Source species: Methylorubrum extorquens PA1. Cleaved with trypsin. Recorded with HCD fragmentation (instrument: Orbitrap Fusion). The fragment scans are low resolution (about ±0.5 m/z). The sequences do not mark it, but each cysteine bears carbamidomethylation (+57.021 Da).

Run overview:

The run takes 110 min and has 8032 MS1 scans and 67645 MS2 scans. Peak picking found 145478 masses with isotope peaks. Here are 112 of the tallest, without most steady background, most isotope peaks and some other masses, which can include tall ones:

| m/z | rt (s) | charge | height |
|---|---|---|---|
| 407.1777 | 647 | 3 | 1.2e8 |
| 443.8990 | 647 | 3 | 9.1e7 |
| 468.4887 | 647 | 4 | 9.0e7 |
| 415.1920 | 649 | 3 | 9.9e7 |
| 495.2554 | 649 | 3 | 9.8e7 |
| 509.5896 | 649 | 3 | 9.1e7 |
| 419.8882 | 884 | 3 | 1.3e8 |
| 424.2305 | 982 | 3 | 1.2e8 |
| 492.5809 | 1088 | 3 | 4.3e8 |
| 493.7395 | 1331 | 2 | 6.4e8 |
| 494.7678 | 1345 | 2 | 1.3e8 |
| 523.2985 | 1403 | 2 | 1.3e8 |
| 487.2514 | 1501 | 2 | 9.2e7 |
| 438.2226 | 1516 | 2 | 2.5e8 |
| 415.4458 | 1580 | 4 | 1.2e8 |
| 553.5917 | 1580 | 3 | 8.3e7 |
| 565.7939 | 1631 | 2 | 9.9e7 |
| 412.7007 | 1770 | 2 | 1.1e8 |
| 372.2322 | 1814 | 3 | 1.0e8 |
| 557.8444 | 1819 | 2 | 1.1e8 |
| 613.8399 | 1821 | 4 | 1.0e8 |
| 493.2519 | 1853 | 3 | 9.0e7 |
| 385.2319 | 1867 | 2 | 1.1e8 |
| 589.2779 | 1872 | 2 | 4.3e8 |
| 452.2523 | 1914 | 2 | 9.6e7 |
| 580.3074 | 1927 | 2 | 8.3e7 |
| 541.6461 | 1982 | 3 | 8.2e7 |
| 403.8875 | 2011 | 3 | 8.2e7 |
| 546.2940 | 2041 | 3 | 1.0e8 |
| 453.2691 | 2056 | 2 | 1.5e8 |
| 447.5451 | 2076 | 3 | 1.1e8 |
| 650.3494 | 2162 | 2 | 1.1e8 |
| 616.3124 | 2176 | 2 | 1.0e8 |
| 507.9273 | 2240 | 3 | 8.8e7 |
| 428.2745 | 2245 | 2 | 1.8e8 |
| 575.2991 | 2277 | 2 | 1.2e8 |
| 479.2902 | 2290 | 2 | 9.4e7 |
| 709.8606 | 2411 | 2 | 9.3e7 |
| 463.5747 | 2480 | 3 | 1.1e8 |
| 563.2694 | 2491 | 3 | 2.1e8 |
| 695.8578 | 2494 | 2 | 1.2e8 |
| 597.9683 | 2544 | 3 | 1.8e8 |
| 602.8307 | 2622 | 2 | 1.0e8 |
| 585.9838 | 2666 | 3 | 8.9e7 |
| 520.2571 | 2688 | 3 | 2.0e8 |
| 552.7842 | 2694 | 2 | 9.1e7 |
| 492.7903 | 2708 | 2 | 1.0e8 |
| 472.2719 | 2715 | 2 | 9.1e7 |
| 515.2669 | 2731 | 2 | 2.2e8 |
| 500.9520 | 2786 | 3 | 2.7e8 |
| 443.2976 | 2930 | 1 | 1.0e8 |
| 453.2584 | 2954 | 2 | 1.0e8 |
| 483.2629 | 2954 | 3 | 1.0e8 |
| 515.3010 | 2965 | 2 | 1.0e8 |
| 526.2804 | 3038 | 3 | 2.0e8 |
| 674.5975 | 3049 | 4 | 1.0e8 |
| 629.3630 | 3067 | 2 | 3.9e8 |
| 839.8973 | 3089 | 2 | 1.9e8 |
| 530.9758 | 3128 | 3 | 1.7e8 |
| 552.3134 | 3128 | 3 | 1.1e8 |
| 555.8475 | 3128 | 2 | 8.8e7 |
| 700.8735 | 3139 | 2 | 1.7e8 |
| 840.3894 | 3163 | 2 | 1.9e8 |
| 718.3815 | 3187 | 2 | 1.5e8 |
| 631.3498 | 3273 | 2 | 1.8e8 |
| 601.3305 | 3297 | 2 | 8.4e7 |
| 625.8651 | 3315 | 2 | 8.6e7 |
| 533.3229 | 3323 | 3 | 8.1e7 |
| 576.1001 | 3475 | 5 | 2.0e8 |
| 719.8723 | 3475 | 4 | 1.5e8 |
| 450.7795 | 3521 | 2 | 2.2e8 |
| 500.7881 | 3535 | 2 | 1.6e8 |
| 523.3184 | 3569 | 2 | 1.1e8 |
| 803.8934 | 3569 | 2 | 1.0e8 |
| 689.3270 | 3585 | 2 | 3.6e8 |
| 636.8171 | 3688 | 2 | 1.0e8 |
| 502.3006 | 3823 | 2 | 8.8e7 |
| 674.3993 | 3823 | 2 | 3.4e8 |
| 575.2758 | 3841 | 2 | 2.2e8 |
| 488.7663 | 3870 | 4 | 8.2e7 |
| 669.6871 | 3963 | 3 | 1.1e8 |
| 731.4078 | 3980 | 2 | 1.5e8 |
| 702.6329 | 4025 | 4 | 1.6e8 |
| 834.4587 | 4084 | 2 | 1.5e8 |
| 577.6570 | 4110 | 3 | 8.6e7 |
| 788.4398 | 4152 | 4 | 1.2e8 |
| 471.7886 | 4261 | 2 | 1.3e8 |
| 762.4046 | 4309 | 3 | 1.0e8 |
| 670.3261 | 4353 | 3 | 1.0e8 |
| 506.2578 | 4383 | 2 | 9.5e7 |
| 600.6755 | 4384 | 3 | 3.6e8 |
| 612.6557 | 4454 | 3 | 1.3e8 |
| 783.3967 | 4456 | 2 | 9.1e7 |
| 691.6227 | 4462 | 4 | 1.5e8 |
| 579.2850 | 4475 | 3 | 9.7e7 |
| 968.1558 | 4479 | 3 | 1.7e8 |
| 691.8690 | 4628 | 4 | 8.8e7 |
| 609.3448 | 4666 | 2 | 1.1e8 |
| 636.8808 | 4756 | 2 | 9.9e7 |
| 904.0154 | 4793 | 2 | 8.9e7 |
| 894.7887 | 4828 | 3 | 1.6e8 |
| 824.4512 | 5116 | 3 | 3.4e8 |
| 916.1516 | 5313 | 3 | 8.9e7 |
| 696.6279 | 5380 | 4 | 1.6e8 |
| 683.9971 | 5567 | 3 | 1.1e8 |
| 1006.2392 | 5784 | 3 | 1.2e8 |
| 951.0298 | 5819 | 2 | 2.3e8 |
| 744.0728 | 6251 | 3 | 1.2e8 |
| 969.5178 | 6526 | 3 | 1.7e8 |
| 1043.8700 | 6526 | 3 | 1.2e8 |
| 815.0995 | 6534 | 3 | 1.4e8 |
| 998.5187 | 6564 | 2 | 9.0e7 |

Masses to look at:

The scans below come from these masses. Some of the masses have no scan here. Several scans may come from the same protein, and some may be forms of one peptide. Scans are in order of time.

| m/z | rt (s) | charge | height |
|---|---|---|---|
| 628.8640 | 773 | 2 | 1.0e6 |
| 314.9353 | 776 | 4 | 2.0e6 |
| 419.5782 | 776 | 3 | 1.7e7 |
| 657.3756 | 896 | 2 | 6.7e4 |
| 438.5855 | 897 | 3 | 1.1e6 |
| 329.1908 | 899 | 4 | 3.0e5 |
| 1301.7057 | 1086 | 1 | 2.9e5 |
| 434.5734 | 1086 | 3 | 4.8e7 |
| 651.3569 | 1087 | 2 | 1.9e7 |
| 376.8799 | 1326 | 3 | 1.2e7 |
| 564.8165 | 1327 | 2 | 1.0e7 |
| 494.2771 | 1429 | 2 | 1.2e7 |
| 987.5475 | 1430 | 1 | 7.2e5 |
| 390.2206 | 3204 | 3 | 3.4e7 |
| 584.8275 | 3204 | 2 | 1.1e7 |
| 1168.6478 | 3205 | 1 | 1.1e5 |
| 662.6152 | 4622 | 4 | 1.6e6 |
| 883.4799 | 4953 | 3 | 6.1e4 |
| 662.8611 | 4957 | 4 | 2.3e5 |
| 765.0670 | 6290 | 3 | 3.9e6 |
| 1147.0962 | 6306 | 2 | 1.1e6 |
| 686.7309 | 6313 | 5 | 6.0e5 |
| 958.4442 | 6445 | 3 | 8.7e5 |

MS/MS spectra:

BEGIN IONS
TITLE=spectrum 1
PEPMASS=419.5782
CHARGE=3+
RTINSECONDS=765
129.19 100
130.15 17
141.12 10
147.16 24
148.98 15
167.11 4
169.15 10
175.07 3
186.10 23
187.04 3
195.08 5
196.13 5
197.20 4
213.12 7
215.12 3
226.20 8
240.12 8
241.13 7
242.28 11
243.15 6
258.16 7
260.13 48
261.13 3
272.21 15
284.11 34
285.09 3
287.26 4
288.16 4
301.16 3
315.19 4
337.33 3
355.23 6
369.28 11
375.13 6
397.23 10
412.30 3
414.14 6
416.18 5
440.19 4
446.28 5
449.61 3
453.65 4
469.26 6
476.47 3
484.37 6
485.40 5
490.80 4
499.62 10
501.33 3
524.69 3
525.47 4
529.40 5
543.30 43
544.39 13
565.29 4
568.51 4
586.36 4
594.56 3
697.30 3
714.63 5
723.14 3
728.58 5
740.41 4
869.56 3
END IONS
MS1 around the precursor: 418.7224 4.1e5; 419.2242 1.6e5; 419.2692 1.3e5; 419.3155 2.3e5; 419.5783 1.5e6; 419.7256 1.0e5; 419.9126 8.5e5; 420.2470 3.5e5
Peak annotations:
147.16 → y1+ +K
260.13 → y2+ +L
375.13 → y3+ +D
446.28 → y4+ +A
543.30 → y5+ +P
272.21 → y5++
258.16 → b2+ +KE
416.18 → b4+ +TG
529.40 → b5+ +I
586.36 → b6+ +G
499.62 → b10++
129.19 → y1-H2O+
242.28 → y2-H2O+
240.12 → b2-H2O+
397.23 → b8-H2O++
544.39 → y5+ isotope
Likeliest peptide: KETGIGKPADLK [almost certain]
Protein: Putative aliphatic sulfonates-binding protein (KEC54_01430, A0AAX3WFX3, Methylorubrum extorquens)

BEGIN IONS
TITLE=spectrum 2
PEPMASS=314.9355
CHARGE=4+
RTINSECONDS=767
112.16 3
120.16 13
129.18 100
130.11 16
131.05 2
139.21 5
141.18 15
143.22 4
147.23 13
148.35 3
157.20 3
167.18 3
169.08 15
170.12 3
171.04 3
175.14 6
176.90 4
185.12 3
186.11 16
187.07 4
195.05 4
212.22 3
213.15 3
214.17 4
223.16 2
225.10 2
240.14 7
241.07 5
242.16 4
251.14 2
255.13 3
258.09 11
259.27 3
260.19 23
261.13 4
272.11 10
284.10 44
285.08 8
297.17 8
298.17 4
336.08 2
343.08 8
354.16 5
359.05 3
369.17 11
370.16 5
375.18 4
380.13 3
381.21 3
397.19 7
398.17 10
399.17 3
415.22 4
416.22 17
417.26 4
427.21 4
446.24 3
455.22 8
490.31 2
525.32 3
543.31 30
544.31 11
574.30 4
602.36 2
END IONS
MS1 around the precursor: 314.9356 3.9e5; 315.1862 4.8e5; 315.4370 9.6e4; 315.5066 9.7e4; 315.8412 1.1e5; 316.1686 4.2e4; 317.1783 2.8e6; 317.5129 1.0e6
Same neutral mass as scan 1, in a different charge state and at about the same time. The peaks in common include that scan's b2+, b4+, y1+, y2+, y3+, y4+, y5+ and y5++.
Peak annotations:
147.23 → y1+ +K
260.19 → y2+ +L
375.18 → y3+ +D
446.24 → y4+ +A
543.31 → y5+ +P
272.11 → y5++
258.09 → b2+ +KE
416.22 → b4+ +TG
129.18 → y1-H2O+
525.32 → y5-H2O+
240.14 → b2-H2O+
398.17 → b4-H2O+
417.26 → b4+ isotope
544.31 → y5+ isotope
Likeliest peptide: KETGIGKPADLK [almost certain]
Protein: Putative aliphatic sulfonates-binding protein (KEC54_01430, A0AAX3WFX3, Methylorubrum extorquens)

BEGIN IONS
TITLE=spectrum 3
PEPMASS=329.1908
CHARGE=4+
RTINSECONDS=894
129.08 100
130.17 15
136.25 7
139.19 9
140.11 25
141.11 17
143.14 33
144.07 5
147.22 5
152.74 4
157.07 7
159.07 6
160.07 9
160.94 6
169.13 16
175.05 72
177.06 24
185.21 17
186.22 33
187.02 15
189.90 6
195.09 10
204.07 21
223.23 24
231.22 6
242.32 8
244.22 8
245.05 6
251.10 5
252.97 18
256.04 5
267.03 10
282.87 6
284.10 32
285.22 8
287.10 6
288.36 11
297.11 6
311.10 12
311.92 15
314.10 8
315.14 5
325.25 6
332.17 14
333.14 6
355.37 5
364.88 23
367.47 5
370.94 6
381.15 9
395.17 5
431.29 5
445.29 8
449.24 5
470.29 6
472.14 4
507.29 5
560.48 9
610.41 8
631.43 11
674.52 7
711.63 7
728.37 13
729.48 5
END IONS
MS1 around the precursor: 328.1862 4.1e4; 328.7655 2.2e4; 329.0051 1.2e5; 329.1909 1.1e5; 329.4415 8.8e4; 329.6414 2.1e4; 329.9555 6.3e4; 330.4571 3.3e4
Peak annotations:
204.07 → y2+ +GK
332.17 → y3+ +K
445.29 → y4+ +L
223.23 → y4++
631.43 → y6+ +AD
728.37 → y7+ +P
364.88 → y7++
129.08 → y1-H2O+
186.22 → y2-H2O+
729.48 → y7+ isotope
Likeliest peptide: ETGIGKPADLKGK [almost certain]
Protein: Putative aliphatic sulfonates-binding protein (KEC54_01430, A0AAX3WFX3, Methylorubrum extorquens)

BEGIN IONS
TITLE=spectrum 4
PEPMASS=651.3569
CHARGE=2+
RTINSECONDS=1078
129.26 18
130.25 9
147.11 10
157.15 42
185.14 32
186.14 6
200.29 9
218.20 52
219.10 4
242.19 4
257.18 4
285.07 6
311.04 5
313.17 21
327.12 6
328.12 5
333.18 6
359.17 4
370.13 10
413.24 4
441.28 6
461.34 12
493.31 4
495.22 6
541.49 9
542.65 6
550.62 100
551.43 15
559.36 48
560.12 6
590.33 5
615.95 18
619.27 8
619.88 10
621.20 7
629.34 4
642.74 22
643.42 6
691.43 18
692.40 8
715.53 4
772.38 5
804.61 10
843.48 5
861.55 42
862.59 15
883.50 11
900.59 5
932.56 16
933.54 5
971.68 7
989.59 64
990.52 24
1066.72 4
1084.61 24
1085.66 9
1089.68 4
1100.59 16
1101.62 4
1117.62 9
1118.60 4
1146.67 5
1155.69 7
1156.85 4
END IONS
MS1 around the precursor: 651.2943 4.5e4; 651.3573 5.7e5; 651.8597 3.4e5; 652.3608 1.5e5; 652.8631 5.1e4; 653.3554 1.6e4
Peak annotations:
147.11 → y1+ +K
218.20 → y2+ +A
333.18 → y3+ +D
461.34 → y4+ +K
590.33 → y5+ +E
691.43 → y6+ +T
804.61 → y7+ +L
861.55 → y8+ +G
932.56 → y9+ +A
989.59 → y10+ +G
495.22 → y10++
1117.62 → y11+ +Q
559.36 → y11++
615.95 → y12++ +L
185.14 → b2+ +AL
313.17 → b3+ +Q
370.13 → b4+ +G
441.28 → b5+ +A
1084.61 → b11+
1155.69 → b12+ +A
843.48 → y8-H2O+
971.68 → y10-H2O+
1100.59 → y11-NH3+
1066.72 → b11-H2O+
157.15 → a2+
413.24 → a5+
642.74 → p-H2O++
692.40 → y6+ isotope
862.59 → y8+ isotope
933.54 → y9+ isotope
990.52 → y10+ isotope
1085.66 → b11+ isotope
1101.62 → y11-NH3+ isotope
1118.60 → y11+ isotope
1156.85 → b12+ isotope
Likeliest peptide: ALQGAGLTEKDAK [almost certain]
Protein: Putative aliphatic sulfonates-binding protein (KEC54_01430, A0AAX3WFX3, Methylorubrum extorquens)

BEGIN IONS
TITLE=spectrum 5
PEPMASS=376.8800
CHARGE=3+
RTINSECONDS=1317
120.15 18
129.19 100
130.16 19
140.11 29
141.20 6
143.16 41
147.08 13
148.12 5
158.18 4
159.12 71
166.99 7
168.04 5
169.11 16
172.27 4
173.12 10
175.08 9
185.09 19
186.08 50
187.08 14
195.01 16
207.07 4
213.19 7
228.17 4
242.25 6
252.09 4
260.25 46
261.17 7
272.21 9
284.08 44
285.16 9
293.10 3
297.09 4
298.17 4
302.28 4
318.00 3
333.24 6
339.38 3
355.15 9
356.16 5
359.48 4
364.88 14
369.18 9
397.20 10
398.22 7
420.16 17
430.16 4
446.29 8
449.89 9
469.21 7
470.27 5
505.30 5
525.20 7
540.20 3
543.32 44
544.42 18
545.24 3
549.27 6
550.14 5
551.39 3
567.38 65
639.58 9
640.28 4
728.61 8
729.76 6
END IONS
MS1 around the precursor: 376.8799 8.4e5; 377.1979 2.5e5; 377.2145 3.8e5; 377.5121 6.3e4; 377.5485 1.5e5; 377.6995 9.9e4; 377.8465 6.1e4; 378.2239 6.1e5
Relative to scan 1, the neutral mass is about 128.09 Da lighter. Shared peaks include scan 1's y1+, y2+, y4+, y5+ and y5++.
Peak annotations:
147.08 → y1+ +K
260.25 → y2+ +L
446.29 → y4+ +AD
543.32 → y5+ +P
272.21 → y5++
728.61 → y7+ +GK
364.88 → y7++
449.89 → y9++ +GI
129.19 → y1-H2O+
544.42 → y5+ isotope
Likeliest peptide: ETGIGKPADLK [almost certain]
Protein: Putative aliphatic sulfonates-binding protein (KEC54_01430, A0AAX3WFX3, Methylorubrum extorquens)

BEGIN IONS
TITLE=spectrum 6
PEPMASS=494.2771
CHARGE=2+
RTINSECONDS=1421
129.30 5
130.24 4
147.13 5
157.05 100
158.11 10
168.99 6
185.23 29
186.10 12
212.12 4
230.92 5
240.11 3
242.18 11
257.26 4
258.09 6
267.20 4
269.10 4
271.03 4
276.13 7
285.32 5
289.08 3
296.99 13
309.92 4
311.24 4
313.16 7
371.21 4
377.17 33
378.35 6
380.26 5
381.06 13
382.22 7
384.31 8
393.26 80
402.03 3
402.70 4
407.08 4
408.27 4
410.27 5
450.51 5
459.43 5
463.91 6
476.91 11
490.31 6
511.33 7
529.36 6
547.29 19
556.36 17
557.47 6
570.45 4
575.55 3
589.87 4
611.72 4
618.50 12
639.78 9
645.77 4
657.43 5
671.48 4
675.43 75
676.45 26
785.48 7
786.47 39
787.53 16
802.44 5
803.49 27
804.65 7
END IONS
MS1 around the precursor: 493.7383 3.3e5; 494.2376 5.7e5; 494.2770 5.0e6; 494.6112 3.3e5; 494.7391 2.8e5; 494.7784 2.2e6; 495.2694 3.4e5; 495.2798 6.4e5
Relative to scan 4, the neutral mass is about 314.16 Da lighter. The peaks in common include that scan's b2+, b3+ and y1+. Moved by the same mass: that scan's y5+ to 276.13 (y2+ here), y6+ to 377.17 (y3+ here), y7+ to 490.31 (y4+ here), y8+ to 547.29 (y5+ here), y9+ to 618.50 (y6+ here).
Peak annotations:
147.13 → y1+ +K
276.13 → y2+ +E
377.17 → y3+ +T
490.31 → y4+ +L
547.29 → y5+ +G
618.50 → y6+ +A
675.43 → y7+ +G
803.49 → y8+ +Q
185.23 → b2+ +AL
313.16 → b3+ +Q
529.36 → y5-H2O+
657.43 → y7-H2O+
785.48 → y8-H2O+
393.26 → y8-H2O++
157.05 → a2+
378.35 → y3+ isotope
676.45 → y7+ isotope
804.65 → y8+ isotope
Likeliest peptide: ALQGAGLTEK [almost certain]
Protein: Putative aliphatic sulfonates-binding protein (KEC54_01430, A0AAX3WFX3, Methylorubrum extorquens)

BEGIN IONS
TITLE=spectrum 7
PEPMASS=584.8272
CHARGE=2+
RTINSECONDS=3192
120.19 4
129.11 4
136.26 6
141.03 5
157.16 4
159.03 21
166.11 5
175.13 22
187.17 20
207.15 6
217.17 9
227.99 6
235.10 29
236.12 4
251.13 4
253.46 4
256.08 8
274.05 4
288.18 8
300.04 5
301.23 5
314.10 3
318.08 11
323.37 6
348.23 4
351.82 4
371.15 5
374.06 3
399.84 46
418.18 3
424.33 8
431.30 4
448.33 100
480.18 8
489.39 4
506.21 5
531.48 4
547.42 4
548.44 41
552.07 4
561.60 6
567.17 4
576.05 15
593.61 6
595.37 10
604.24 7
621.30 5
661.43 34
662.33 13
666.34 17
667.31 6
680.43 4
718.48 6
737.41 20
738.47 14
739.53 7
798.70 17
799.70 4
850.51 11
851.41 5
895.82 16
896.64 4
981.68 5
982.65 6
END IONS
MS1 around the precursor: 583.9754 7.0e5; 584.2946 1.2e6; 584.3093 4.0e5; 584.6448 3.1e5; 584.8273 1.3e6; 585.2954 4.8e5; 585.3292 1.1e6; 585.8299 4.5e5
Peak annotations:
175.13 → y1+ +R
288.18 → y2+ +I
548.44 → y4+ +FL
661.43 → y5+ +I
798.70 → y6+ +H
399.84 → y6++
895.82 → y7+ +P
448.33 → y7++
159.03 → b2+ +GT
274.05 → b3+ +D
371.15 → b4+ +P
621.30 → b6+ +HI
157.16 → y1-H2O+
141.03 → b2-H2O+
256.08 → b3-H2O+
480.18 → a5+
576.05 → p-H2O++
120.19 → immonium F
662.33 → y5+ isotope
799.70 → y6+ isotope
896.64 → y7+ isotope
Likeliest peptide: GTDPHIFLIR [almost certain]
Protein: Putative aliphatic sulfonates-binding protein (KEC54_01430, A0AAX3WFX3, Methylorubrum extorquens)

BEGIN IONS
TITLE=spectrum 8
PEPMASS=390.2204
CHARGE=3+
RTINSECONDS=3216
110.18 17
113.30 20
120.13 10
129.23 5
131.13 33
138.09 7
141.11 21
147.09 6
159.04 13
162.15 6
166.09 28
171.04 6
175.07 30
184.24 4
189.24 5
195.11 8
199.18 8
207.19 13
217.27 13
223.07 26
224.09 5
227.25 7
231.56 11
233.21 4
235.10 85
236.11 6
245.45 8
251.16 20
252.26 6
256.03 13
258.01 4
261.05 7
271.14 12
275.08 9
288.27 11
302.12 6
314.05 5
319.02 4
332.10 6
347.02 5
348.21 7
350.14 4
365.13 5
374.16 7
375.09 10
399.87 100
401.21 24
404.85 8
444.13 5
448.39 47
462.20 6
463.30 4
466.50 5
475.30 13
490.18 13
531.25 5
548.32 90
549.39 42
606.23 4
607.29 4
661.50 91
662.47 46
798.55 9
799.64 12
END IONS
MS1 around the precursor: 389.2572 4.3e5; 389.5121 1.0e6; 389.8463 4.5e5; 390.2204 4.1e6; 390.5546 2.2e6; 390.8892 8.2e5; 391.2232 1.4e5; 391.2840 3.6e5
Same neutral mass as scan 7, at another charge and at about the same time. Shared peaks include that scan's b2+, y1+, y2+, y4+, y5+, y6+, y6++ and y7++.
Peak annotations:
175.07 → y1+ +R
288.27 → y2+ +I
401.21 → y3+ +L
548.32 → y4+ +F
661.50 → y5+ +I
798.55 → y6+ +H
399.87 → y6++
448.39 → y7++ +P
159.04 → b2+ +GT
271.14 → y2-NH3+
141.11 → b2-H2O+
256.03 → b3-H2O+
490.18 → b5-H2O+
131.13 → a2+
110.18 → immonium H
120.13 → immonium F
549.39 → y4+ isotope
662.47 → y5+ isotope
Likeliest peptide: GTDPHIFLIR [almost certain]
Protein: Putative aliphatic sulfonates-binding protein (KEC54_01430, A0AAX3WFX3, Methylorubrum extorquens)

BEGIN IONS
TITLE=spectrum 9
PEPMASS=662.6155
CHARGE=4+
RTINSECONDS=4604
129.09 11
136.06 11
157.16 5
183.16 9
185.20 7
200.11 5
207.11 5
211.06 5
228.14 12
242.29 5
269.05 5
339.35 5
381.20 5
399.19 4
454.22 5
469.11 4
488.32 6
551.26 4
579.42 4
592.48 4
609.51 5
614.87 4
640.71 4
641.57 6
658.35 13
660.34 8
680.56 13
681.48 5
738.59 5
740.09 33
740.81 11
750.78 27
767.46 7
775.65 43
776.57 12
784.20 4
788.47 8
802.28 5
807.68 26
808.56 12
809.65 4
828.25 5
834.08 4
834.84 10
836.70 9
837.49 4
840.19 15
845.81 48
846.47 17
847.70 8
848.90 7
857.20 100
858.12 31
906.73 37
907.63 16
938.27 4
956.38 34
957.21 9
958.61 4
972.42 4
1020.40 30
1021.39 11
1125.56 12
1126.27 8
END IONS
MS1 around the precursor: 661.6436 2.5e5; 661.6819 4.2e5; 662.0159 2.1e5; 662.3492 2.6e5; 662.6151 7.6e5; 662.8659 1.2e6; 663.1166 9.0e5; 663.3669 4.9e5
Peak annotations:
660.34 → y6+
846.47 → y7+ +W
614.87 → y10++ +RPE
740.09 → y12++ +YS
775.65 → y13++ +A
857.20 → y14++ +Y
906.73 → y15++ +V
956.38 → y16++ +V
1020.40 → y17++ +K
680.56 → y17+++
1125.56 → y19++ +PI
750.78 → y19+++
807.68 → y21+++ +GN
845.81 → y22+++ +N
228.14 → b2+ +IN
399.19 → b4+ +GN
609.51 → b6+ +PI
157.16 → y1-H2O+
211.06 → b2-NH3+
381.20 → b4-H2O+
788.47 → b14++ or y20+++
836.70 → b8+ or b15++
136.06 → immonium Y
Likeliest peptide: INGNPIKVVYAYSRPEWTALVTR [almost certain]
Protein: Putative aliphatic sulfonates-binding protein (KEC54_01430, A0AAX3WFX3, Methylorubrum extorquens)

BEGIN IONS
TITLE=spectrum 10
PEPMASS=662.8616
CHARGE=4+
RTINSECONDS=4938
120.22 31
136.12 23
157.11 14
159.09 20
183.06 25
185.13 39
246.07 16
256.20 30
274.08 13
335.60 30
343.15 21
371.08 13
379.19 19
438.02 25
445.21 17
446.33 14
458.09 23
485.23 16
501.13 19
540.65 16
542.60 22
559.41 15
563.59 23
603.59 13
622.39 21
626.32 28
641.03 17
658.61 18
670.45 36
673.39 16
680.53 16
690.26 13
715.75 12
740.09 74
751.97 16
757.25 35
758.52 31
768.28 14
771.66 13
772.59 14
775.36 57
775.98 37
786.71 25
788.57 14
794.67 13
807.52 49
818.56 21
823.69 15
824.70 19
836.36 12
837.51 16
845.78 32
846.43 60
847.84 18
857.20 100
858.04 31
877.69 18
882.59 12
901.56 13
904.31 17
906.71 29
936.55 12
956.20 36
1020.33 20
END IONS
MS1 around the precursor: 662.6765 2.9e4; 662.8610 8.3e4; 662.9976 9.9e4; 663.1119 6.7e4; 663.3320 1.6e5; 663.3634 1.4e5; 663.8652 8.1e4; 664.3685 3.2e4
Compared with scan 9, this peptide measures about 0.98 Da heavier. Shared peaks include scan 9's y13++, y14++, y15++, y16++, y17++, y17+++, y21+++ and y22+++.
Peak annotations:
559.41 → y5+
846.43 → y7+ +WT
740.09 → y12++
775.36 → y13++ +A
857.20 → y14++ +Y
906.71 → y15++ +V
956.20 → y16++ +V
1020.33 → y17++ +K
680.53 → y17+++
807.52 → y21+++
845.78 → y22+++ +N[Deamidated]
936.55 → b9+
157.11 → y1-H2O+
837.51 → b8+ or b15++
136.12 → immonium Y
159.09 → immonium W
Likeliest peptide: IN[Deamidated]GNPIKVVYAYSRPEWTALVTR [highly likely] / INGN[Deamidated]PIKVVYAYSRPEWTALVTR [less likely]
The site of the modification is ambiguous.
Protein: Putative aliphatic sulfonates-binding protein (KEC54_01430, A0AAX3WFX3, Methylorubrum extorquens)

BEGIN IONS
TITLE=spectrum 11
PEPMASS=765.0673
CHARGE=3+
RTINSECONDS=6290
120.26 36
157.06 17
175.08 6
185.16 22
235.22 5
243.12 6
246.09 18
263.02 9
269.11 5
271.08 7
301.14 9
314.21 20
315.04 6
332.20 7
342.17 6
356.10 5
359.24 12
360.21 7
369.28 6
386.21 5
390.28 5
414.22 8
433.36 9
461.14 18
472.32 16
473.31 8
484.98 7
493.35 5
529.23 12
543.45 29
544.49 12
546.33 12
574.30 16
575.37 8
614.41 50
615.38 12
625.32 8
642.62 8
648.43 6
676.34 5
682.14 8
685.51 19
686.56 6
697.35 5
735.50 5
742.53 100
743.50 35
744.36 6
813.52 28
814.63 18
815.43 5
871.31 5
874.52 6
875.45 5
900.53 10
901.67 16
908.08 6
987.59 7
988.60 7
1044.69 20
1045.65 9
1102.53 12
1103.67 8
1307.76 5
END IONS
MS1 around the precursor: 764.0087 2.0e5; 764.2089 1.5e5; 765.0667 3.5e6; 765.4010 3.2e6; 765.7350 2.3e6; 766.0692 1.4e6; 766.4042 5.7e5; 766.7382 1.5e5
Peak annotations:
175.08 → y1+ +R
246.09 → y2+ +A
359.24 → y3+ +L
472.32 → y4+ +L
543.45 → y5+ +A
614.41 → y6+ +A
685.51 → y7+ +A
742.53 → y8+ +G
813.52 → y9+ +A
900.53 → y10+ +S
1044.69 → y12+ +GS
185.16 → b2+ +AL
314.21 → b3+ +E
461.14 → b4+ +F
574.30 → b5+ +L
874.52 → b9+
1102.53 → b11+ +ID
625.32 → b12++ +F
697.35 → b14++ +GS
342.17 → y3-NH3+
908.08 → y20-H2O++
546.33 → a5+
157.06 → a2+ or y1-H2O+
120.26 → immonium F
544.49 → y5+ isotope
575.37 → b5+ isotope
615.38 → y6+ isotope
686.56 → y7+ isotope
743.50 → y8+ isotope
814.63 → y9+ isotope
1045.65 → y12+ isotope
1103.67 → b11+ isotope
Likeliest peptide: ALEFLN[Deamidated]GGAIDFGSSAGAAALLAR [highly likely]
Protein: Putative aliphatic sulfonates-binding protein (KEC54_01430, A0AAX3WFX3, Methylorubrum extorquens)

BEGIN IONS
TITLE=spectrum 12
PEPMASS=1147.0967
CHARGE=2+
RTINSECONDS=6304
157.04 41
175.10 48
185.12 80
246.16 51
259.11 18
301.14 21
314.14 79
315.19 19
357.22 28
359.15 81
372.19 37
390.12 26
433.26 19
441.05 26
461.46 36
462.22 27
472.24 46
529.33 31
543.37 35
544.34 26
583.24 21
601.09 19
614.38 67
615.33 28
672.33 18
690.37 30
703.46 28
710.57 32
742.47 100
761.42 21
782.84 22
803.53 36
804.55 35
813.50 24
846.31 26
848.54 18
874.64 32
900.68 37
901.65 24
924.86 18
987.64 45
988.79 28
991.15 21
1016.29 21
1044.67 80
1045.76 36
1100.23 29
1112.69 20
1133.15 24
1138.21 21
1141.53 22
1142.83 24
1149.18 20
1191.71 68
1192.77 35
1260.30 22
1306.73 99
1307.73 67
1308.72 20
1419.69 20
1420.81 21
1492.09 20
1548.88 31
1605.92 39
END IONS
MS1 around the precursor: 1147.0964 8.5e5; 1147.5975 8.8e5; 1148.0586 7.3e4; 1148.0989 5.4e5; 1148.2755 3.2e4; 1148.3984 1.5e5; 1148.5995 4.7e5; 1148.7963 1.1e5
Same neutral mass as scan 11, at another charge and at about the same time. The peaks in common include that scan's y3+, y4+, y5+, y6+, y8+, y9+, y10+ and y12+.
Peak annotations:
175.10 → y1+ +R
246.16 → y2+ +A
359.15 → y3+ +L
472.24 → y4+ +L
543.37 → y5+ +A
614.38 → y6+ +A
742.47 → y8+ +GA
813.50 → y9+ +A
900.68 → y10+ +S
1044.67 → y12+ +GS
1191.71 → y13+ +F
1306.73 → y14+ +D
1419.69 → y15+ +I
710.57 → y15++
185.12 → b2+ +AL
314.14 → b3+ +E
461.46 → b4+ +F
803.53 → b8+
874.64 → b9+ +A
672.33 → b6-NH3+
433.26 → a4+
157.04 → a2+ or y1-H2O+
987.64 → y11+ or b10+
1138.21 → p-H2O++
615.33 → y6+ isotope
901.65 → y10+ isotope
1045.76 → y12+ isotope
1192.77 → y13+ isotope
1307.73 → y14+ isotope
1420.81 → y15+ isotope
Likeliest peptide: ALEFLN[Deamidated]GGAIDFGSSAGAAALLAR [highly likely]
Protein: Putative aliphatic sulfonates-binding protein (KEC54_01430, A0AAX3WFX3, Methylorubrum extorquens)

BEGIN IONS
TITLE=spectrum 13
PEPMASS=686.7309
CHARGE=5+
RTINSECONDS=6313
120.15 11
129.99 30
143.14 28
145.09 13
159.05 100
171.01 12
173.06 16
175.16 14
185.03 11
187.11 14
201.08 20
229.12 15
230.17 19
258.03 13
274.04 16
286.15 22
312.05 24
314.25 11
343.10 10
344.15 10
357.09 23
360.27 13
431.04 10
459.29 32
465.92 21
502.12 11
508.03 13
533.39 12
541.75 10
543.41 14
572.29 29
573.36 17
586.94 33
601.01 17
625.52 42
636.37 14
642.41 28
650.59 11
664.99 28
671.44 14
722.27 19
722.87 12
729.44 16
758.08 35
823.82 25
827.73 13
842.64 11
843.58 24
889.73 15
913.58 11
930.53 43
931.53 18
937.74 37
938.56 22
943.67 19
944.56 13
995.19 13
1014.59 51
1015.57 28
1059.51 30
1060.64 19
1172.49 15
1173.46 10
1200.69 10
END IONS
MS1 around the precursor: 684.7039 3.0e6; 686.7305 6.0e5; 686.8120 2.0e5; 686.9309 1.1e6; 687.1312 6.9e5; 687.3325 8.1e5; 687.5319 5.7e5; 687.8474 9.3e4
Peak annotations:
175.16 → y1+ +R
312.05 → y2+ +H
459.29 → y3+ +F
230.17 → y3++
572.29 → y4+ +L
671.44 → y5+ +V
843.58 → y7+ +GD
930.53 → y8+ +S
465.92 → y8++
1059.51 → y9+ +E
586.94 → y10++ +I
758.08 → y14++
937.74 → y17++ +PMM
625.52 → y17+++
995.19 → y18++ +D
173.06 → b2+ +TA
286.15 → b3+ +L
729.44 → b7+
943.67 → b9+ +VD
1014.59 → b10+ +A
508.03 → b10++
1200.69 → b11+ +W
601.01 → b11++
636.37 → b12++ +A
664.99 → b13++ +G
827.73 → b16++ +LDP
913.58 → y8-NH3+
145.09 → a2+
120.15 → immonium F
159.05 → immonium W
931.53 → y8+ isotope
944.56 → b9+ isotope
1015.57 → b10+ isotope
1060.64 → y9+ isotope
Likeliest peptide: TALDRGDVDAWAGLDPMMAAAEIESGDVLFHR [almost certain]
Protein: Putative aliphatic sulfonates-binding protein (KEC54_01430, A0AAX3WFX3, Methylorubrum extorquens)

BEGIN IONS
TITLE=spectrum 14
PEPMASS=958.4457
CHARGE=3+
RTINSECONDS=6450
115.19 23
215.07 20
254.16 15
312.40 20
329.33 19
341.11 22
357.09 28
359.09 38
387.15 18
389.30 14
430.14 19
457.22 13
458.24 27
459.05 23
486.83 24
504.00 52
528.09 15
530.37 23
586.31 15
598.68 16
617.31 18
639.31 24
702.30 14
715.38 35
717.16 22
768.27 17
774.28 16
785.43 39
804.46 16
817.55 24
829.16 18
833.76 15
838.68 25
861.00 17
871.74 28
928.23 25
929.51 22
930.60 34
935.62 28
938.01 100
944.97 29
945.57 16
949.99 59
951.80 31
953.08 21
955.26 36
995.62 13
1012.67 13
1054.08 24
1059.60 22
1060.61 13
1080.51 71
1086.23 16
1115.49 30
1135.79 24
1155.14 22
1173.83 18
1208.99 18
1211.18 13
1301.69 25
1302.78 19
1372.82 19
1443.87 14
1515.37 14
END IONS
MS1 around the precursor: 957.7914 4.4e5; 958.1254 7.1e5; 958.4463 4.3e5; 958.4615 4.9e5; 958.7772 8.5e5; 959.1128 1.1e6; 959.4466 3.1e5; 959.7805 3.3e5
Relative to scan 13, this peptide measures about 556.30 Da lighter. Shared peaks include scan 13's y8+ and y9+. Moved by the same mass: scan 13's b9+ to 387.15 (b4+ here), b10+ to 458.24 (b5+ here).
Peak annotations:
930.60 → y8+
1059.60 → y9+ +E
530.37 → y9++
1301.69 → y11+ +EI
1372.82 → y12+ +A
1443.87 → y13+ +A
1080.51 → y20++
1115.49 → y21++ +A
1208.99 → y22++ +W
387.15 → b4+
458.24 → b5+ +A
715.38 → b7+ +WA
254.16 → b3-H2O+
1060.61 → y9+ isotope
1302.78 → y11+ isotope
Likeliest peptide: GDVDAWAGLDPMMAAAEIESGDVLFHR [highly likely]
Protein: Putative aliphatic sulfonates-binding protein (KEC54_01430, A0AAX3WFX3, Methylorubrum extorquens)

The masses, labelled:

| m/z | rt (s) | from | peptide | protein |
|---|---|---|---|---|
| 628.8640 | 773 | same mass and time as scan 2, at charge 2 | KETGIGKPADLK | Putative aliphatic sulfonates-binding protein (A0AAX3WFX3) |
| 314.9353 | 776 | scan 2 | KETGIGKPADLK | Putative aliphatic sulfonates-binding protein (A0AAX3WFX3) |
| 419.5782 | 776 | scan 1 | KETGIGKPADLK | Putative aliphatic sulfonates-binding protein (A0AAX3WFX3) |
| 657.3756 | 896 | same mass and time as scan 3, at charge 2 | ETGIGKPADLKGK | Putative aliphatic sulfonates-binding protein (A0AAX3WFX3) |
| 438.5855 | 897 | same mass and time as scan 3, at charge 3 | ETGIGKPADLKGK | Putative aliphatic sulfonates-binding protein (A0AAX3WFX3) |
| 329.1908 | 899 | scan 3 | ETGIGKPADLKGK | Putative aliphatic sulfonates-binding protein (A0AAX3WFX3) |
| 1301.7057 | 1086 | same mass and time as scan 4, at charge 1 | ALQGAGLTEKDAK | Putative aliphatic sulfonates-binding protein (A0AAX3WFX3) |
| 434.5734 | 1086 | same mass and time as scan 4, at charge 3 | ALQGAGLTEKDAK | Putative aliphatic sulfonates-binding protein (A0AAX3WFX3) |
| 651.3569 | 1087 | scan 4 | ALQGAGLTEKDAK | Putative aliphatic sulfonates-binding protein (A0AAX3WFX3) |
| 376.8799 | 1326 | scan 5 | ETGIGKPADLK | Putative aliphatic sulfonates-binding protein (A0AAX3WFX3) |
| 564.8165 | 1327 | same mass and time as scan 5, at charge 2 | ETGIGKPADLK | Putative aliphatic sulfonates-binding protein (A0AAX3WFX3) |
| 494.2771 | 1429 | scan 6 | ALQGAGLTEK | Putative aliphatic sulfonates-binding protein (A0AAX3WFX3) |
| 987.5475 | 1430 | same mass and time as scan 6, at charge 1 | ALQGAGLTEK | Putative aliphatic sulfonates-binding protein (A0AAX3WFX3) |
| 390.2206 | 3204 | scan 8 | GTDPHIFLIR | Putative aliphatic sulfonates-binding protein (A0AAX3WFX3) |
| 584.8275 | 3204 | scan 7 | GTDPHIFLIR | Putative aliphatic sulfonates-binding protein (A0AAX3WFX3) |
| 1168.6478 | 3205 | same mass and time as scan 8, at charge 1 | GTDPHIFLIR | Putative aliphatic sulfonates-binding protein (A0AAX3WFX3) |
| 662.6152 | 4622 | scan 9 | INGNPIKVVYAYSRPEWTALVTR | Putative aliphatic sulfonates-binding protein (A0AAX3WFX3) |
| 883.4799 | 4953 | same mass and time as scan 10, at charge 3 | IN[Deamidated]GNPIKVVYAYSRPEWTALVTR (site uncertain) | Putative aliphatic sulfonates-binding protein (A0AAX3WFX3) |
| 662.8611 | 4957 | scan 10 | IN[Deamidated]GNPIKVVYAYSRPEWTALVTR (site uncertain) | Putative aliphatic sulfonates-binding protein (A0AAX3WFX3) |
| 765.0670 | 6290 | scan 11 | ALEFLN[Deamidated]GGAIDFGSSAGAAALLAR | Putative aliphatic sulfonates-binding protein (A0AAX3WFX3) |
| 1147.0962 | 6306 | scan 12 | ALEFLN[Deamidated]GGAIDFGSSAGAAALLAR | Putative aliphatic sulfonates-binding protein (A0AAX3WFX3) |
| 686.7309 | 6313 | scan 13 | TALDRGDVDAWAGLDPMMAAAEIESGDVLFHR | Putative aliphatic sulfonates-binding protein (A0AAX3WFX3) |
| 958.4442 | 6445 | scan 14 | GDVDAWAGLDPMMAAAEIESGDVLFHR | Putative aliphatic sulfonates-binding protein (A0AAX3WFX3) |

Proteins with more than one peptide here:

- Scans 1, 2, 3, 4, 5, 6, 7, 8, 9, 10, 11, 12, 13 and 14: 10 peptides of Putative aliphatic sulfonates-binding protein (KEC54_01430, A0AAX3WFX3, Methylorubrum extorquens). These scans cover residues 74-134, 141-163 and 174-205 of its 324 residues.